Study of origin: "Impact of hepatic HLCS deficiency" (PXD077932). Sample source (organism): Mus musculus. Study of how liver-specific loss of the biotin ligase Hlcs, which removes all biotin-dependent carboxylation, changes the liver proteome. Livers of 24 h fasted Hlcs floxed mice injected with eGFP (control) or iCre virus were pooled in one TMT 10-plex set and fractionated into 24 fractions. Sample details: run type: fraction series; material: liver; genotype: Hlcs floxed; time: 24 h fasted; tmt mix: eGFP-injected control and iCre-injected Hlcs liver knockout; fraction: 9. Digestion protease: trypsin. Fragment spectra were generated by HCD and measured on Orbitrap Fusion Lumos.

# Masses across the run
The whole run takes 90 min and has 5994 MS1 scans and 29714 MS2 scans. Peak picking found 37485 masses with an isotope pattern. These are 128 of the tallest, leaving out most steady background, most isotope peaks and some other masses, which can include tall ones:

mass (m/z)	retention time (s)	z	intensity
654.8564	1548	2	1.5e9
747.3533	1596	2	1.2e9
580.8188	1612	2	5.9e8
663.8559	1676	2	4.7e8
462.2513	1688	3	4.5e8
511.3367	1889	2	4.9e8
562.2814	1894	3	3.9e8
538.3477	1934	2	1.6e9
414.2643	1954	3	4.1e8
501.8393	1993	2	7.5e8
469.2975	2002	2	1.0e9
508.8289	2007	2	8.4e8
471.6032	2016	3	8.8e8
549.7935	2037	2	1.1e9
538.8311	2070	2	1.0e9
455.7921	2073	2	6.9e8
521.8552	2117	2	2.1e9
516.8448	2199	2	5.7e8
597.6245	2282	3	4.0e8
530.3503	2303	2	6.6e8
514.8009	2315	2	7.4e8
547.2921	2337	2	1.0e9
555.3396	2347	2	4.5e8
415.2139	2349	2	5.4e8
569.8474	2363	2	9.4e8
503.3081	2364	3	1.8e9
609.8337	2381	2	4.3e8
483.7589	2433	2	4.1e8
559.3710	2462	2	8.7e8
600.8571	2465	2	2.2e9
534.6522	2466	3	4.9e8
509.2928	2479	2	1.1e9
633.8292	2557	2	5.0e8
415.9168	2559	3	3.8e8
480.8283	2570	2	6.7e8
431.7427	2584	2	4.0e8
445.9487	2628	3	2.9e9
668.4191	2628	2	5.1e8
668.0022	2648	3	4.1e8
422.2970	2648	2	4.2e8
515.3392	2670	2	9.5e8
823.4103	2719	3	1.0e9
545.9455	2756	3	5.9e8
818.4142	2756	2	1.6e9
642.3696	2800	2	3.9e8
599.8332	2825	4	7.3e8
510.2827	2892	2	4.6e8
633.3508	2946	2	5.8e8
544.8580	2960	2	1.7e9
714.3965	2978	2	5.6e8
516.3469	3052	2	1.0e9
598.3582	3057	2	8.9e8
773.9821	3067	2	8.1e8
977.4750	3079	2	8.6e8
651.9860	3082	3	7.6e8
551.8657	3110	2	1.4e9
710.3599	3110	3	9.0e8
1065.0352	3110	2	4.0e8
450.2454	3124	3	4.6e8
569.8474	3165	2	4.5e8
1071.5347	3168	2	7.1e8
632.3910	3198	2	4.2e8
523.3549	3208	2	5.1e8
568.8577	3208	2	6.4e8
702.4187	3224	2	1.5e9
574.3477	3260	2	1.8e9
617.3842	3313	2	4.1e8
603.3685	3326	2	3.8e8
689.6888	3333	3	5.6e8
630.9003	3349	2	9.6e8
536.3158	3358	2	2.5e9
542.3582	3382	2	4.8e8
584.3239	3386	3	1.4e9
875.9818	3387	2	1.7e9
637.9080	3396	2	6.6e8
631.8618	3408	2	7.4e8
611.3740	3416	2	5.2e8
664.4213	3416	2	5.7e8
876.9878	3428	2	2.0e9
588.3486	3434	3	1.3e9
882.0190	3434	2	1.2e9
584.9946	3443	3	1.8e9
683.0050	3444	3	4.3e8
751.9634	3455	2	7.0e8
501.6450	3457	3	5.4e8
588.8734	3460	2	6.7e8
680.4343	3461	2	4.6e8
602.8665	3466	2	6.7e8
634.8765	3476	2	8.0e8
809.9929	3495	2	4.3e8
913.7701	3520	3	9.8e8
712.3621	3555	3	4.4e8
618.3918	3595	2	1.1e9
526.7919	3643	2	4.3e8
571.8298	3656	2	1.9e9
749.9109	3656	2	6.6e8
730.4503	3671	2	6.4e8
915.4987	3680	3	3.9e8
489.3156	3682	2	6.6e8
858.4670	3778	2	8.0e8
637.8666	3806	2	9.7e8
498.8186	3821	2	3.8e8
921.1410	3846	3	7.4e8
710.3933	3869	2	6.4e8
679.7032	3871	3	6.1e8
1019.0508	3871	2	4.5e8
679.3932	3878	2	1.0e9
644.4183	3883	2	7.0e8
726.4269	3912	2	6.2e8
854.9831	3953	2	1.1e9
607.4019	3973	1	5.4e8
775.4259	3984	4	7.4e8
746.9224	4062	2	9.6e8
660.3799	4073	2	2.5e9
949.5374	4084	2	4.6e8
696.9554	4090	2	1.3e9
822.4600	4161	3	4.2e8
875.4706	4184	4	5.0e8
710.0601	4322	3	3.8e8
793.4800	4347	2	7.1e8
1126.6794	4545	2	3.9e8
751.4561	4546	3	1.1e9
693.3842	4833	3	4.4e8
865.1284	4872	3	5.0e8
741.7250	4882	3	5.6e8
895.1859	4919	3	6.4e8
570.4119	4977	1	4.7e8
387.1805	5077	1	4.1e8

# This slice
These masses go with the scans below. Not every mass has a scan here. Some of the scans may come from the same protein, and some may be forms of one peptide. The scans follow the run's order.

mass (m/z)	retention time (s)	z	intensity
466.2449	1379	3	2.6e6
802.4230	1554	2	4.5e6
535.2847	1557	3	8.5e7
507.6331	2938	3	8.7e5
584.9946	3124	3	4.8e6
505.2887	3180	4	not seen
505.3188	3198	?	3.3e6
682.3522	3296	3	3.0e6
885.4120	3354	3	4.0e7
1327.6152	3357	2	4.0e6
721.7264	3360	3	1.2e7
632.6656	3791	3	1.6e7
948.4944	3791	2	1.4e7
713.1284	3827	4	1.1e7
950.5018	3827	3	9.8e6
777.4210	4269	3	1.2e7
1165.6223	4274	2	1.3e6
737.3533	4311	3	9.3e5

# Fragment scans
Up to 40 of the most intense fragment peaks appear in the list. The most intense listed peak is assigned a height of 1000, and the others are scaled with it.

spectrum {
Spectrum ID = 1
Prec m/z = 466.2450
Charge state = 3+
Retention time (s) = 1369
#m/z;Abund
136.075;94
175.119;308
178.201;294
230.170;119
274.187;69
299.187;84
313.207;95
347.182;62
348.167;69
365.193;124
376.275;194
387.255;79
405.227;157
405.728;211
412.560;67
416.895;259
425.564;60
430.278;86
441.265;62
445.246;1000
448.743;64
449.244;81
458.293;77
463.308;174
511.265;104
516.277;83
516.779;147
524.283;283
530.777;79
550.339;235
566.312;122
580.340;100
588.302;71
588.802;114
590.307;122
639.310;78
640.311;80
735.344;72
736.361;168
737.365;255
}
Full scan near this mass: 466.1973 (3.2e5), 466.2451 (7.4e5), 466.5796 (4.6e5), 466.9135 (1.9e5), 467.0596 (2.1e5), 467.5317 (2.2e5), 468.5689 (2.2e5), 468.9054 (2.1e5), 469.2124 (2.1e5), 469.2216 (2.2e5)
Interpretation: (+229.16)-M(+15.99)QRPDSYVR (prob. 99%)
Peak annotations: y1 at 175.119 | y2 at 274.187 | y4 at 524.283 | y5 at 639.310 | y6 at 736.361 | b2-CH4SO at 441.265 | Y immonium at 136.075 | tag ion at 230.170

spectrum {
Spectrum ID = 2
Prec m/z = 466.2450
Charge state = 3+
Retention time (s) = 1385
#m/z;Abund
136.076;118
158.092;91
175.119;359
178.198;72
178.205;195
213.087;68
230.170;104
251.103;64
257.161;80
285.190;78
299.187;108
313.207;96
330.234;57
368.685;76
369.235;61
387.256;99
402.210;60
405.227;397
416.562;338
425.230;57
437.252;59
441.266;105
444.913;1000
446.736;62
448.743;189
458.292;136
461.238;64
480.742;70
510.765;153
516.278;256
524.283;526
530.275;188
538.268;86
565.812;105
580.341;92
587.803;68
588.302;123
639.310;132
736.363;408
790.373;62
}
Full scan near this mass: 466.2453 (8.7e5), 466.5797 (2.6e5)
Same precursor as scan 1 and at about the same time. Recurring here: scan 1's y1, y4, y5 and y6.
Interpretation: (+229.16)-M(+15.99)QRPDSYVR (prob. 99%)
Peak annotations: y1 at 175.119 | y3 at 437.252 | y4 at 524.283 | y5 at 639.310 | y6 at 736.363 | y6(2+) at 368.685 | y7(2+) at 446.736 | y8(2+) at 510.765 | b6(2+) at 480.742 | y1-NH3 at 158.092 | y2-NH3 at 257.161 | b2-CH4SO at 441.266 | precursor-CH4SO(3+) at 444.913 | Y immonium at 136.076 | tag ion at 230.170

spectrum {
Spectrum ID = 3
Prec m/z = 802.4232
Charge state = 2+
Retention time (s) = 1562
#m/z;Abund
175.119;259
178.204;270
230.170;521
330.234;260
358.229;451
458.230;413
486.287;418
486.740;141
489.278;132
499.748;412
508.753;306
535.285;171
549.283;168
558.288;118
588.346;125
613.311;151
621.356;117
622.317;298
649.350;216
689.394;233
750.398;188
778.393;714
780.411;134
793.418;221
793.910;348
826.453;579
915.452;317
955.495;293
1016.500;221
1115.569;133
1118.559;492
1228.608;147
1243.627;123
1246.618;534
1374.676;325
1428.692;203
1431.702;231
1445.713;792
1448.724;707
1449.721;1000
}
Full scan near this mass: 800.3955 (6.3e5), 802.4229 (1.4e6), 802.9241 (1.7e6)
Interpretation: (+229.16)-QQYEHTVQVSR (prob. 99%)
Peak annotations: y1 at 175.119 | y4 at 489.278 | y5 at 588.346 | y6 at 689.394 | y7 at 826.453 | y8 at 955.495 | y9 at 1118.559 | y10 at 1246.618 | b1 at 358.229 | b2 at 486.287 | b3 at 649.350 | b4 at 778.393 | b5 at 915.452 | b5(2+) at 458.230 | b6 at 1016.500 | b6(2+) at 508.753 | b7 at 1115.569 | b7(2+) at 558.288 | b8 at 1243.627 | b8(2+) at 622.317 | y10-H2O at 1228.608 | b6-H2O(2+) at 499.748 | b7-H2O(2+) at 549.283 | b8-H2O(2+) at 613.311 | a1 at 330.234 | a3 at 621.356 | a4 at 750.398 | precursor-H2O(2+) at 793.418 | precursor-NH3(2+) at 793.910 | tag ion at 230.170

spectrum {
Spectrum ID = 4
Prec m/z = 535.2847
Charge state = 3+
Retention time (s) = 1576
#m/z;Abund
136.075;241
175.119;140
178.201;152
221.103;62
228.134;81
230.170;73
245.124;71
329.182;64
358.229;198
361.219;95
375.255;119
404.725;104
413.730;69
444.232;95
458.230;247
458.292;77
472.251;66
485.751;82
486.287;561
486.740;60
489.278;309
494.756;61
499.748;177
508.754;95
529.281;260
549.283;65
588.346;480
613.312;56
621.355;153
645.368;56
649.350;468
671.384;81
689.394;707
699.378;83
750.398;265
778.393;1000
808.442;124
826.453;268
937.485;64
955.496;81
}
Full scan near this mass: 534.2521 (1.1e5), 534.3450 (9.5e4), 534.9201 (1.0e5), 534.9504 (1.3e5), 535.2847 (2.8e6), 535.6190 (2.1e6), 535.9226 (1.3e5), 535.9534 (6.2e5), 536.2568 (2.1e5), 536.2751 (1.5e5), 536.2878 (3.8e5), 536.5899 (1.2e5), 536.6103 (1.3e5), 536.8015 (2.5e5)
The same neutral mass as scan 3, at another charge and at about the same time. Shared peaks include that scan's b5(2+), b6(2+), y1, y4, y5, y6, y7 and y8.
Interpretation: (+229.16)-QQYEHTVQVSR (prob. 99%)
Peak annotations: y1 at 175.119 | y3 at 361.219 | y4 at 489.278 | y5 at 588.346 | y6 at 689.394 | y7 at 826.453 | y7(2+) at 413.730 | y8 at 955.496 | b1 at 358.229 | b2 at 486.287 | b3 at 649.350 | b4 at 778.393 | b5(2+) at 458.230 | b6(2+) at 508.754 | y2-NH3 at 245.124 | y4-NH3 at 472.251 | y6-H2O at 671.384 | y7-H2O at 808.442 | y7-H2O(2+) at 404.725 | y8-H2O at 937.485 | b6-H2O(2+) at 499.748 | b7-H2O(2+) at 549.283 | b8-H2O(2+) at 613.312 | a2 at 458.292 | a3 at 621.355 | a4 at 750.398 | precursor-H2O(3+) at 529.281 | internal VQ at 228.134 | internal TVQ at 329.182 | Y immonium at 136.075 | tag ion at 230.170

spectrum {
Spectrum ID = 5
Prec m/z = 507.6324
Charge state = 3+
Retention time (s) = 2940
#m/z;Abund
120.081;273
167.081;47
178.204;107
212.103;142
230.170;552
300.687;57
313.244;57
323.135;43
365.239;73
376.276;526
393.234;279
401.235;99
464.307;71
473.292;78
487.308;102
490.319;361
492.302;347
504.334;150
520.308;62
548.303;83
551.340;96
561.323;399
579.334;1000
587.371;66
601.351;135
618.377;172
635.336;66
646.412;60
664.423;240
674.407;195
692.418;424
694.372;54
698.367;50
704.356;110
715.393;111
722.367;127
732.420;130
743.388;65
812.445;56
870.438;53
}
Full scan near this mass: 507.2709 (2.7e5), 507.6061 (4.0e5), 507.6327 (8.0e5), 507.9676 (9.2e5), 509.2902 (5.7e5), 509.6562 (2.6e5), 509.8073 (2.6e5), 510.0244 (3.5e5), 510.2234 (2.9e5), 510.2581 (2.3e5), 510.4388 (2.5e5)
Interpretation: (+229.16)-YVSLPNQNK(+229.16) (prob. 99%)
Peak annotations: y1 at 376.276 | y2 at 490.319 | y3 at 618.377 | y4 at 732.420 | b1 at 393.234 | b2 at 492.302 | b3 at 579.334 | b4 at 692.418 | y2-NH3 at 473.292 | y3-NH3 at 601.351 | y4-NH3 at 715.393 | y5-NH3 at 812.445 | b3-H2O at 561.323 | b4-H2O at 674.407 | a1 at 365.239 | a2 at 464.307 | a3 at 551.340 | a4 at 664.423 | internal PN at 212.103 | tag ion at 230.170

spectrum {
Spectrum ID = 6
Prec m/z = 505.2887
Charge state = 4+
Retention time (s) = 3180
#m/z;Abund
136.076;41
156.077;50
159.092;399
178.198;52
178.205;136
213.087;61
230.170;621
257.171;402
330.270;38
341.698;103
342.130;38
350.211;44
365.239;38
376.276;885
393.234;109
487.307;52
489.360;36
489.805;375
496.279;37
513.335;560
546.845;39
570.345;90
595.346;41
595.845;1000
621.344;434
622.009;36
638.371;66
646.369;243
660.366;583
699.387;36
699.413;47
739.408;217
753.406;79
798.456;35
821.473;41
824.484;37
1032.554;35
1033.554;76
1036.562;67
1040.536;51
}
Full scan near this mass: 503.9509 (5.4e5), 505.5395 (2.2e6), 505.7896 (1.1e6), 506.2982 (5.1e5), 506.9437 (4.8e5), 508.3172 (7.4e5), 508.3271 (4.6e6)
Interpretation: (+229.16)-YLDK(+229.16)PDEWHK(+229.16) (prob. 99%)
Peak annotations: y1 at 376.276 | y2 at 513.335 | y2(2+) at 257.171 | y3 at 699.413 | y3(2+) at 350.211 | y6 at 1040.536 | b1 at 393.234 | b3 at 621.344 | b4(2+) at 489.805 | b6(2+) at 595.845 | b7(2+) at 660.366 | b8(2+) at 753.406 | y3-NH3(2+) at 341.698 | a1 at 365.239 | internal PD at 213.087 | internal PDE at 342.130 | internal DK(+229.16)P at 570.345 | internal K(+229.16)PDE at 699.387 | Y immonium at 136.076 | W immonium at 159.092 | tag ion at 230.170

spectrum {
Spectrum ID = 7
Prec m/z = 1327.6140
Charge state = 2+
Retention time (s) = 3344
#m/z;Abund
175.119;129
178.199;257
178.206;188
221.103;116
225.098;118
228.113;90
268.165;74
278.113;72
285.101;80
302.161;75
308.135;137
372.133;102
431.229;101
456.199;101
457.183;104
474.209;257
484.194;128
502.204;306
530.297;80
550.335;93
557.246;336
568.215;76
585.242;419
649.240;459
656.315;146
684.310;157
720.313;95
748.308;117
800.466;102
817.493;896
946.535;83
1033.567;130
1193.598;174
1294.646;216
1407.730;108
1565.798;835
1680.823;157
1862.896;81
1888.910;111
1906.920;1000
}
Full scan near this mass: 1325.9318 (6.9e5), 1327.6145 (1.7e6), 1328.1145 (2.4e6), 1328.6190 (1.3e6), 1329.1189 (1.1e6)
Interpretation: YNSHM(+15.99)VPEDGTLTC(+57.02)SEPGIYVLR (prob. 99%)
Peak annotations: y1 at 175.119 | y4 at 550.335 | y7 at 817.493 | y8 at 946.535 | y9 at 1033.567 | y10 at 1193.598 | y11 at 1294.646 | y12 at 1407.730 | y14 at 1565.798 | y15 at 1680.823 | y17 at 1906.920 | b2 at 278.113 | b4 at 502.204 | b5 at 649.240 | b6 at 748.308 | y7-NH3 at 800.466 | y17-H2O at 1888.910 | b4-H2O at 484.194 | b5-CH4SO at 585.242 | b6-CH4SO at 684.310 | a4 at 474.209 | a6 at 720.313 | internal SH at 225.098 | internal PGI at 268.165 | internal HM(+15.99) at 285.101 | internal SHM(+15.99) at 372.133 | internal PGIY at 431.229 | internal PGIYV at 530.297

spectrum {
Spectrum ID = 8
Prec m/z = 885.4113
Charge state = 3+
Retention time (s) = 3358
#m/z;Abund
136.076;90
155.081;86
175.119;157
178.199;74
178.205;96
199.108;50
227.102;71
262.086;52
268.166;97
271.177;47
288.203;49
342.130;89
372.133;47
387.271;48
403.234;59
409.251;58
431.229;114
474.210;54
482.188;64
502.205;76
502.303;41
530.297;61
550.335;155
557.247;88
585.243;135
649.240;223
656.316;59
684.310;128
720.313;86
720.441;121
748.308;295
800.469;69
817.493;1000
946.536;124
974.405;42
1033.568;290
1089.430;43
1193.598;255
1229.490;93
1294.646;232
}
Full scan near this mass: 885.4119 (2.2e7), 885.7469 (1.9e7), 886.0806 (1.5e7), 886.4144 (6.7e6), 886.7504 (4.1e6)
The same neutral mass as scan 7, in a different charge state and at about the same time. Shared peaks include that scan's b6, y1, y4, y7, y8, y9, y10 and y11.
Interpretation: YNSHM(+15.99)VPEDGTLTC(+57.02)SEPGIYVLR (prob. 99%)
Peak annotations: y1 at 175.119 | y2 at 288.203 | y3 at 387.271 | y4 at 550.335 | y6 at 720.441 | y7 at 817.493 | y7(2+) at 409.251 | y8 at 946.536 | y9 at 1033.568 | y10 at 1193.598 | y11 at 1294.646 | b4 at 502.205 | b5 at 649.240 | b6 at 748.308 | b8 at 974.405 | b9 at 1089.430 | y2-NH3 at 271.177 | y7-NH3 at 800.469 | b5-CH4SO at 585.243 | b6-CH4SO at 684.310 | b11-H2O at 1229.490 | a4 at 474.210 | a6 at 720.313 | internal PG at 155.081 | internal PE-CO at 199.108 | internal PE at 227.102 | internal TC(+57.02) at 262.086 | internal PGI at 268.166 | internal PED at 342.130 | internal SHM(+15.99) at 372.133 | internal PGIY at 431.229 | internal PGIYV at 530.297 | Y immonium at 136.076

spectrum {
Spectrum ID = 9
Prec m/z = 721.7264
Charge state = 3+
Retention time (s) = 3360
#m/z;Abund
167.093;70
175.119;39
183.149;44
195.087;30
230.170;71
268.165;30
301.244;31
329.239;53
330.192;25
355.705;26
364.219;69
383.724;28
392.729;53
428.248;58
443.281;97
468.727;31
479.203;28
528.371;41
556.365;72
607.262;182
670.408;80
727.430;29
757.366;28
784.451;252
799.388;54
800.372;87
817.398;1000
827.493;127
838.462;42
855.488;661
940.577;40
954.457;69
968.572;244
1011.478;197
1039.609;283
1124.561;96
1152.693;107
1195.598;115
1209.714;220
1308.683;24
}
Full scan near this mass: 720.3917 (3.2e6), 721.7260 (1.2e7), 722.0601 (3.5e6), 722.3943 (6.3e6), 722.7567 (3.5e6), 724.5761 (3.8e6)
Interpretation: (+229.16)-VNINGGAIALGHPLGASGC(+57.02)R (prob. 99%)
Peak annotations: y1 at 175.119 | y4 at 479.203 | y6 at 607.262 | y8 at 817.398 | y9 at 954.457 | y10 at 1011.478 | y11 at 1124.561 | y12 at 1195.598 | y13 at 1308.683 | b1 at 329.239 | b2 at 443.281 | b3 at 556.365 | b4 at 670.408 | b5 at 727.430 | b6 at 784.451 | b7 at 855.488 | b8 at 968.572 | b9 at 1039.609 | b10 at 1152.693 | b11 at 1209.714 | y8-H2O at 799.388 | y8-NH3 at 800.372 | y9-H2O(2+) at 468.727 | b7-NH3 at 838.462 | a1 at 301.244 | a3 at 528.371 | a7 at 827.493 | a8 at 940.577 | internal GH-CO at 167.093 | internal GH at 195.087 | internal PLG at 268.165 | tag ion at 230.170

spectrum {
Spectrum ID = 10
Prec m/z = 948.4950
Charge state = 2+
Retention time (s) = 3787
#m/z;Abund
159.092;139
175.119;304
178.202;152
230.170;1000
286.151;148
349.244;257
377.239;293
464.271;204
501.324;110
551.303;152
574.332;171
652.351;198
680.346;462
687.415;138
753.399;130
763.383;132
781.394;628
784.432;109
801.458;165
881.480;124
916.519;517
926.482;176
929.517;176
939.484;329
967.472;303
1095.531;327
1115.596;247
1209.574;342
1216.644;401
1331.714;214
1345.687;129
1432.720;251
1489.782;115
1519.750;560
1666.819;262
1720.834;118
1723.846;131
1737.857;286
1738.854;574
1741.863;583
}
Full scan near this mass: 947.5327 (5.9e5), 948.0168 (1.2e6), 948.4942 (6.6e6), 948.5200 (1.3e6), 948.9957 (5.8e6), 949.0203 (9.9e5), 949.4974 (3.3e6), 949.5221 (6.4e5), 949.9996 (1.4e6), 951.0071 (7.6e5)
Interpretation: (+229.16)-FSSETWQNLGTLQR (prob. 99%)
Peak annotations: y1 at 175.119 | y5 at 574.332 | y6 at 687.415 | y7 at 801.458 | y8 at 929.517 | y9 at 1115.596 | y10 at 1216.644 | y11 at 1345.687 | y12 at 1432.720 | y13 at 1519.750 | b1 at 377.239 | b2 at 464.271 | b3 at 551.303 | b4 at 680.346 | b5 at 781.394 | b6 at 967.472 | b7 at 1095.531 | b8 at 1209.574 | y2-NH3 at 286.151 | y7-NH3 at 784.432 | b5-H2O at 763.383 | a1 at 349.244 | a4 at 652.351 | a5 at 753.399 | precursor-H2O(2+) at 939.484 | W immonium at 159.092 | tag ion at 230.170

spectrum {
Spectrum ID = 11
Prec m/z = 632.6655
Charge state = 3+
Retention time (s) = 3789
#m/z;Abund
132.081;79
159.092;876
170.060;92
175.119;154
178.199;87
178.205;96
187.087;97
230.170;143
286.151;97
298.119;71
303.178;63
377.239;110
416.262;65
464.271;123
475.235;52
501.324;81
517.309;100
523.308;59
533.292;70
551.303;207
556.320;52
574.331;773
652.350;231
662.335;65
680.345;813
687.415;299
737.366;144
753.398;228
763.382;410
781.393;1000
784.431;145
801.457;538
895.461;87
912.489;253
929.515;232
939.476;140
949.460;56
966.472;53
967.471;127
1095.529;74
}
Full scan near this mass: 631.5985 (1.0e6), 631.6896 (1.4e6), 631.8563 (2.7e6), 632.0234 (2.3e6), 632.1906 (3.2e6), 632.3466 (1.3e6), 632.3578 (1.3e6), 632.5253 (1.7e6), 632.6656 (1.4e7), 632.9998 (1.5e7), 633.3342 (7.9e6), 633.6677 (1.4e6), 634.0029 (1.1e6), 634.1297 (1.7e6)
The same neutral mass as scan 10, in a different charge state and at about the same time. The peaks in common include scan 10's b5, b6, b7, y1, y5, y6, y7 and y8.
Interpretation: (+229.16)-FSSETWQNLGTLQR (prob. 99%)
Peak annotations: y1 at 175.119 | y2 at 303.178 | y3 at 416.262 | y4 at 517.309 | y5 at 574.331 | y6 at 687.415 | y7 at 801.457 | y8 at 929.515 | b1 at 377.239 | b2 at 464.271 | b3 at 551.303 | b4 at 680.345 | b5 at 781.393 | b6 at 967.471 | b7 at 1095.529 | y2-NH3 at 286.151 | y5-H2O at 556.320 | y7-NH3 at 784.431 | y8-NH3 at 912.489 | b3-H2O at 533.292 | b4-H2O at 662.335 | b5-H2O at 763.382 | b6-H2O at 949.460 | a3 at 523.308 | a4 at 652.350 | a5 at 753.398 | a6 at 939.476 | W immonium at 159.092 | tag ion at 230.170

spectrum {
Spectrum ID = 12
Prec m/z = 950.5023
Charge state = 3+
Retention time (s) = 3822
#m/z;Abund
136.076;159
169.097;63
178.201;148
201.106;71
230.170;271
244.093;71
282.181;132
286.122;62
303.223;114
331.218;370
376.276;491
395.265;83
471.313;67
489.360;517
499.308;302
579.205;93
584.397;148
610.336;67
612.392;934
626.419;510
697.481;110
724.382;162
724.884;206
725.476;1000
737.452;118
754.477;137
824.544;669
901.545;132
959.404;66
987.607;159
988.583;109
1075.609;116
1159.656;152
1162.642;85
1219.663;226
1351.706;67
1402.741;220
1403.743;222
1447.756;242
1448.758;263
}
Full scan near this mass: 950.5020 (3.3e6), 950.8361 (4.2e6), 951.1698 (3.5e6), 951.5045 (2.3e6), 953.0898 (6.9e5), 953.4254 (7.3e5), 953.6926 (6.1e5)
Interpretation: (+229.16)-TPALIVYGDQDPMGSSSFQHLK(+229.16) (prob. 99%)
Peak annotations: y1 at 376.276 | y2 at 489.360 | y3 at 626.419 | y4 at 754.477 | y5 at 901.545 | y6 at 988.583 | y7 at 1075.609 | y8 at 1162.642 | y9 at 1219.663 | y9(2+) at 610.336 | y11 at 1447.756 | y11(2+) at 724.382 | b1 at 331.218 | b3 at 499.308 | b4 at 612.392 | b5 at 725.476 | b6 at 824.544 | b7 at 987.607 | b9 at 1159.656 | b11 at 1402.741 | y4-NH3 at 737.452 | a1 at 303.223 | a3 at 471.313 | a4 at 584.397 | a5 at 697.481 | internal PA at 169.097 | internal DQ at 244.093 | internal PAL at 282.181 | internal PMG at 286.122 | internal PALI at 395.265 | Y immonium at 136.076 | tag ion at 230.170 | y11(2+)+i at 724.884 | b11+i at 1403.743 | y11+i at 1448.758

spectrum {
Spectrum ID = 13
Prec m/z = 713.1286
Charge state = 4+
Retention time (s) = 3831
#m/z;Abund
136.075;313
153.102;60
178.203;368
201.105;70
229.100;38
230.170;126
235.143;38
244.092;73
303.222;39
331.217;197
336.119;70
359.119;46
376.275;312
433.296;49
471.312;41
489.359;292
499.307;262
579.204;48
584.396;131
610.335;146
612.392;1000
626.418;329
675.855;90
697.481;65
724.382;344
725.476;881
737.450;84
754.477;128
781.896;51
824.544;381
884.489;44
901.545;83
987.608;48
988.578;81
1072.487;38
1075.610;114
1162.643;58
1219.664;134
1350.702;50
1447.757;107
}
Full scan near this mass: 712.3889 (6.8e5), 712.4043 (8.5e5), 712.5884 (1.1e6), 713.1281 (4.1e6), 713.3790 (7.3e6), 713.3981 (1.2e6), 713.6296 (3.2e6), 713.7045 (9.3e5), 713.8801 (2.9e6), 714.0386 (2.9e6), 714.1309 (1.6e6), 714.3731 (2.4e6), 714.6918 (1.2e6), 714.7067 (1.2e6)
The same neutral mass as scan 12, at another charge and at about the same time. Shared peaks include that scan's y5, y6, y7, y8, y9, y9(2+), y11 and y11(2+).
Interpretation: (+229.16)-TPALIVYGDQDPMGSSSFQHLK(+229.16) (prob. 99%)
Peak annotations: y1 at 376.275 | y2 at 489.359 | y3 at 626.418 | y4 at 754.477 | y5 at 901.545 | y6 at 988.578 | y7 at 1075.610 | y8 at 1162.643 | y9 at 1219.664 | y9(2+) at 610.335 | y10 at 1350.702 | y10(2+) at 675.855 | y11 at 1447.757 | y11(2+) at 724.382 | y12(2+) at 781.896 | b1 at 331.217 | b3 at 499.307 | b4 at 612.392 | b5 at 725.476 | b6 at 824.544 | b7 at 987.608 | y4-NH3 at 737.450 | a1 at 303.222 | a3 at 471.312 | a4 at 584.396 | a5 at 697.481 | internal PM-CO at 201.105 | internal PM at 229.100 | internal DQ at 244.092 | internal YGD at 336.119 | internal DQD at 359.119 | Y immonium at 136.075 | tag ion at 230.170

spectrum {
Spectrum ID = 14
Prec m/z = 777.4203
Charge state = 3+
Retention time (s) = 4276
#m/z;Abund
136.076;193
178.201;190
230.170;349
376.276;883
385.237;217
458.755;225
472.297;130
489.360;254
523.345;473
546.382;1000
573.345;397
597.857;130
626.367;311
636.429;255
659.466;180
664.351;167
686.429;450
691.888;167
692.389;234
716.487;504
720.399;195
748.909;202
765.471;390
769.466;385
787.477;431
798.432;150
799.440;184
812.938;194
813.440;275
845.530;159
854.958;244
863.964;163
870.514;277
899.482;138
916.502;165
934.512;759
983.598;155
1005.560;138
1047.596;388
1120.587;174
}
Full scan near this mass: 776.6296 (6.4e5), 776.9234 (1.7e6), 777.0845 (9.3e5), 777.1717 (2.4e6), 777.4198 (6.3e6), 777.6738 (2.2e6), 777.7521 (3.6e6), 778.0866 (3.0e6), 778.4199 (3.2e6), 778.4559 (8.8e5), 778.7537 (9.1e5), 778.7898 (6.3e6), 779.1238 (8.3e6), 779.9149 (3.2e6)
Interpretation: (+229.16)-IETITM(+15.99)IYDC(+57.02)EGLGLK(+229.16) (prob. 99%)
Peak annotations: y1 at 376.276 | y2 at 489.360 | y3 at 546.382 | y4 at 659.466 | y5 at 716.487 | y6 at 845.530 | y7 at 1005.560 | y8 at 1120.587 | b2 at 472.297 | b3 at 573.345 | b4 at 686.429 | b5 at 787.477 | b6 at 934.512 | b7 at 1047.596 | b5-H2O at 769.466 | b6-CH4SO at 870.514 | b6-H2O at 916.502 | b7-CH4SO at 983.598 | Y immonium at 136.076 | tag ion at 230.170

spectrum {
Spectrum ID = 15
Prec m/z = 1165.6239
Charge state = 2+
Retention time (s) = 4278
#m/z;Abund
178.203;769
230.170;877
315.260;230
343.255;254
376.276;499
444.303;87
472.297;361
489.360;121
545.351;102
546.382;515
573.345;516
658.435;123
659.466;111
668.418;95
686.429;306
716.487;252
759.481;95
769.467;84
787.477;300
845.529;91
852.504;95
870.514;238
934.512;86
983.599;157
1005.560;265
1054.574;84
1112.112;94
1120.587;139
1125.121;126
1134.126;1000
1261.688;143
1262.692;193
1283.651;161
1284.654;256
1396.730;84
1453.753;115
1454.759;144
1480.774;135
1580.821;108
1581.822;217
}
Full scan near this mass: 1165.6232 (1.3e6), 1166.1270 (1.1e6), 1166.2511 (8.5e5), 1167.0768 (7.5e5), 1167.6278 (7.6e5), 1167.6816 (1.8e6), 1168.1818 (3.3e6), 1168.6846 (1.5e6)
The same neutral mass as scan 14, at another charge and at about the same time. Shared peaks include scan 14's y1, y2, y3, y4, y5, y6, y7 and y8.
Interpretation: (+229.16)-IETITM(+15.99)IYDC(+57.02)EGLGLK(+229.16) (prob. 99%)
Peak annotations: y1 at 376.276 | y2 at 489.360 | y3 at 546.382 | y4 at 659.466 | y5 at 716.487 | y6 at 845.529 | y7 at 1005.560 | y8 at 1120.587 | y9 at 1283.651 | y10 at 1396.730 | b1 at 343.255 | b2 at 472.297 | b3 at 573.345 | b4 at 686.429 | b5 at 787.477 | b6 at 934.512 | y12-CH4SO at 1580.821 | b4-H2O at 668.418 | b5-H2O at 769.467 | b6-CH4SO at 870.514 | b7-CH4SO at 983.599 | b9-CH4SO at 1261.688 | a1 at 315.260 | a2 at 444.303 | a3 at 545.351 | a4 at 658.435 | a5 at 759.481 | tag ion at 230.170 | b9-CH4SO+i at 1262.692

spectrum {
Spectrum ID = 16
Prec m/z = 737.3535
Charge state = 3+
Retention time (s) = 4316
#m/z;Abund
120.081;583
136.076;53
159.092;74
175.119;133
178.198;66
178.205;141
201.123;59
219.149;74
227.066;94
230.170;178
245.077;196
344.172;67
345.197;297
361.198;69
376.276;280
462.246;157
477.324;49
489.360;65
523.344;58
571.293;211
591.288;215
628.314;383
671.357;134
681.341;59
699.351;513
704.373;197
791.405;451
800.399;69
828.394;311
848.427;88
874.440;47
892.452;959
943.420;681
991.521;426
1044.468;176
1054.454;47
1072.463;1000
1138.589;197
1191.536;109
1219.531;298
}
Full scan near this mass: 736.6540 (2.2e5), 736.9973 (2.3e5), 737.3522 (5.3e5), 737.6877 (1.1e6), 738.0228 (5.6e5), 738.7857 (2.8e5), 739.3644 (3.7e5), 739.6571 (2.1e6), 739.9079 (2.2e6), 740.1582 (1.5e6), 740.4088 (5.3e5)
Interpretation: (+229.16)-DPEGAEDEFVTSIETWR (prob. 99%)
Peak annotations: y1 at 175.119 | y2 at 361.198 | y3 at 462.246 | y4 at 591.288 | y5 at 704.373 | y6 at 791.405 | y7 at 892.452 | y8 at 991.521 | y9 at 1138.589 | b1 at 345.197 | b3 at 571.293 | b4 at 628.314 | b5 at 699.351 | b6 at 828.394 | b7 at 943.420 | b8 at 1072.463 | b9 at 1219.531 | y2-NH3 at 344.172 | y7-H2O at 874.440 | b5-H2O at 681.341 | b8-H2O at 1054.454 | a5 at 671.357 | a6 at 800.399 | a8 at 1044.468 | a9 at 1191.536 | internal VT at 201.123 | internal ED-H2O at 227.066 | internal ED at 245.077 | F immonium at 120.081 | W immonium at 159.092 | tag ion at 230.170

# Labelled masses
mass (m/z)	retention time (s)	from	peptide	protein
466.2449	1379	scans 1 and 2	(+229.16)-M(+15.99)QRPDSYVR	Abhd4
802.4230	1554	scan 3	(+229.16)-QQYEHTVQVSR	Sec14l2
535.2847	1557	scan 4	(+229.16)-QQYEHTVQVSR	Sec14l2
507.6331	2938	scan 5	(+229.16)-YVSLPNQNK(+229.16)	Abhd4
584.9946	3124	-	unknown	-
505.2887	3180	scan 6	(+229.16)-YLDK(+229.16)PDEWHK(+229.16)	Abhd14b
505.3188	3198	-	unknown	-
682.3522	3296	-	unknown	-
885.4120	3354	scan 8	YNSHM(+15.99)VPEDGTLTC(+57.02)SEPGIYVLR	Sec14l2
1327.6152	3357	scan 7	YNSHM(+15.99)VPEDGTLTC(+57.02)SEPGIYVLR	Sec14l2
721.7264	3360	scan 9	(+229.16)-VNINGGAIALGHPLGASGC(+57.02)R	a variant or close relative of Acat2
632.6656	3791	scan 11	(+229.16)-FSSETWQNLGTLQR	Abhd14b
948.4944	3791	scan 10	(+229.16)-FSSETWQNLGTLQR	Abhd14b
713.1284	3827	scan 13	(+229.16)-TPALIVYGDQDPMGSSSFQHLK(+229.16)	Abhd14b
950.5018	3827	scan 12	(+229.16)-TPALIVYGDQDPMGSSSFQHLK(+229.16)	Abhd14b
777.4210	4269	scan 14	(+229.16)-IETITM(+15.99)IYDC(+57.02)EGLGLK(+229.16)	Sec14l2
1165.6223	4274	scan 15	(+229.16)-IETITM(+15.99)IYDC(+57.02)EGLGLK(+229.16)	Sec14l2
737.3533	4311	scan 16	(+229.16)-DPEGAEDEFVTSIETWR	a variant or close relative of Abhd4

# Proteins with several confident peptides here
- Scans 1, 2, 5 and 16: 3 peptides of (Lyso)-N-acylphosphatidylethanolamine lipase (Abhd4, Q8VD66) or of its close relatives.
- Scans 3, 4, 7, 8, 14 and 15: 3 peptides of SEC14-like protein 2 (Sec14l2, Q99J08). These scans cover residues 146-161, 276-286 and 342-364 of its 403 residues.
- Scans 6, 10, 11, 12 and 13: 3 peptides of Putative protein-lysine deacylase ABHD14B (Abhd14b, Q8VCR7). These scans cover residues 43-56, 152-173 and 191-200 of its 210 residues.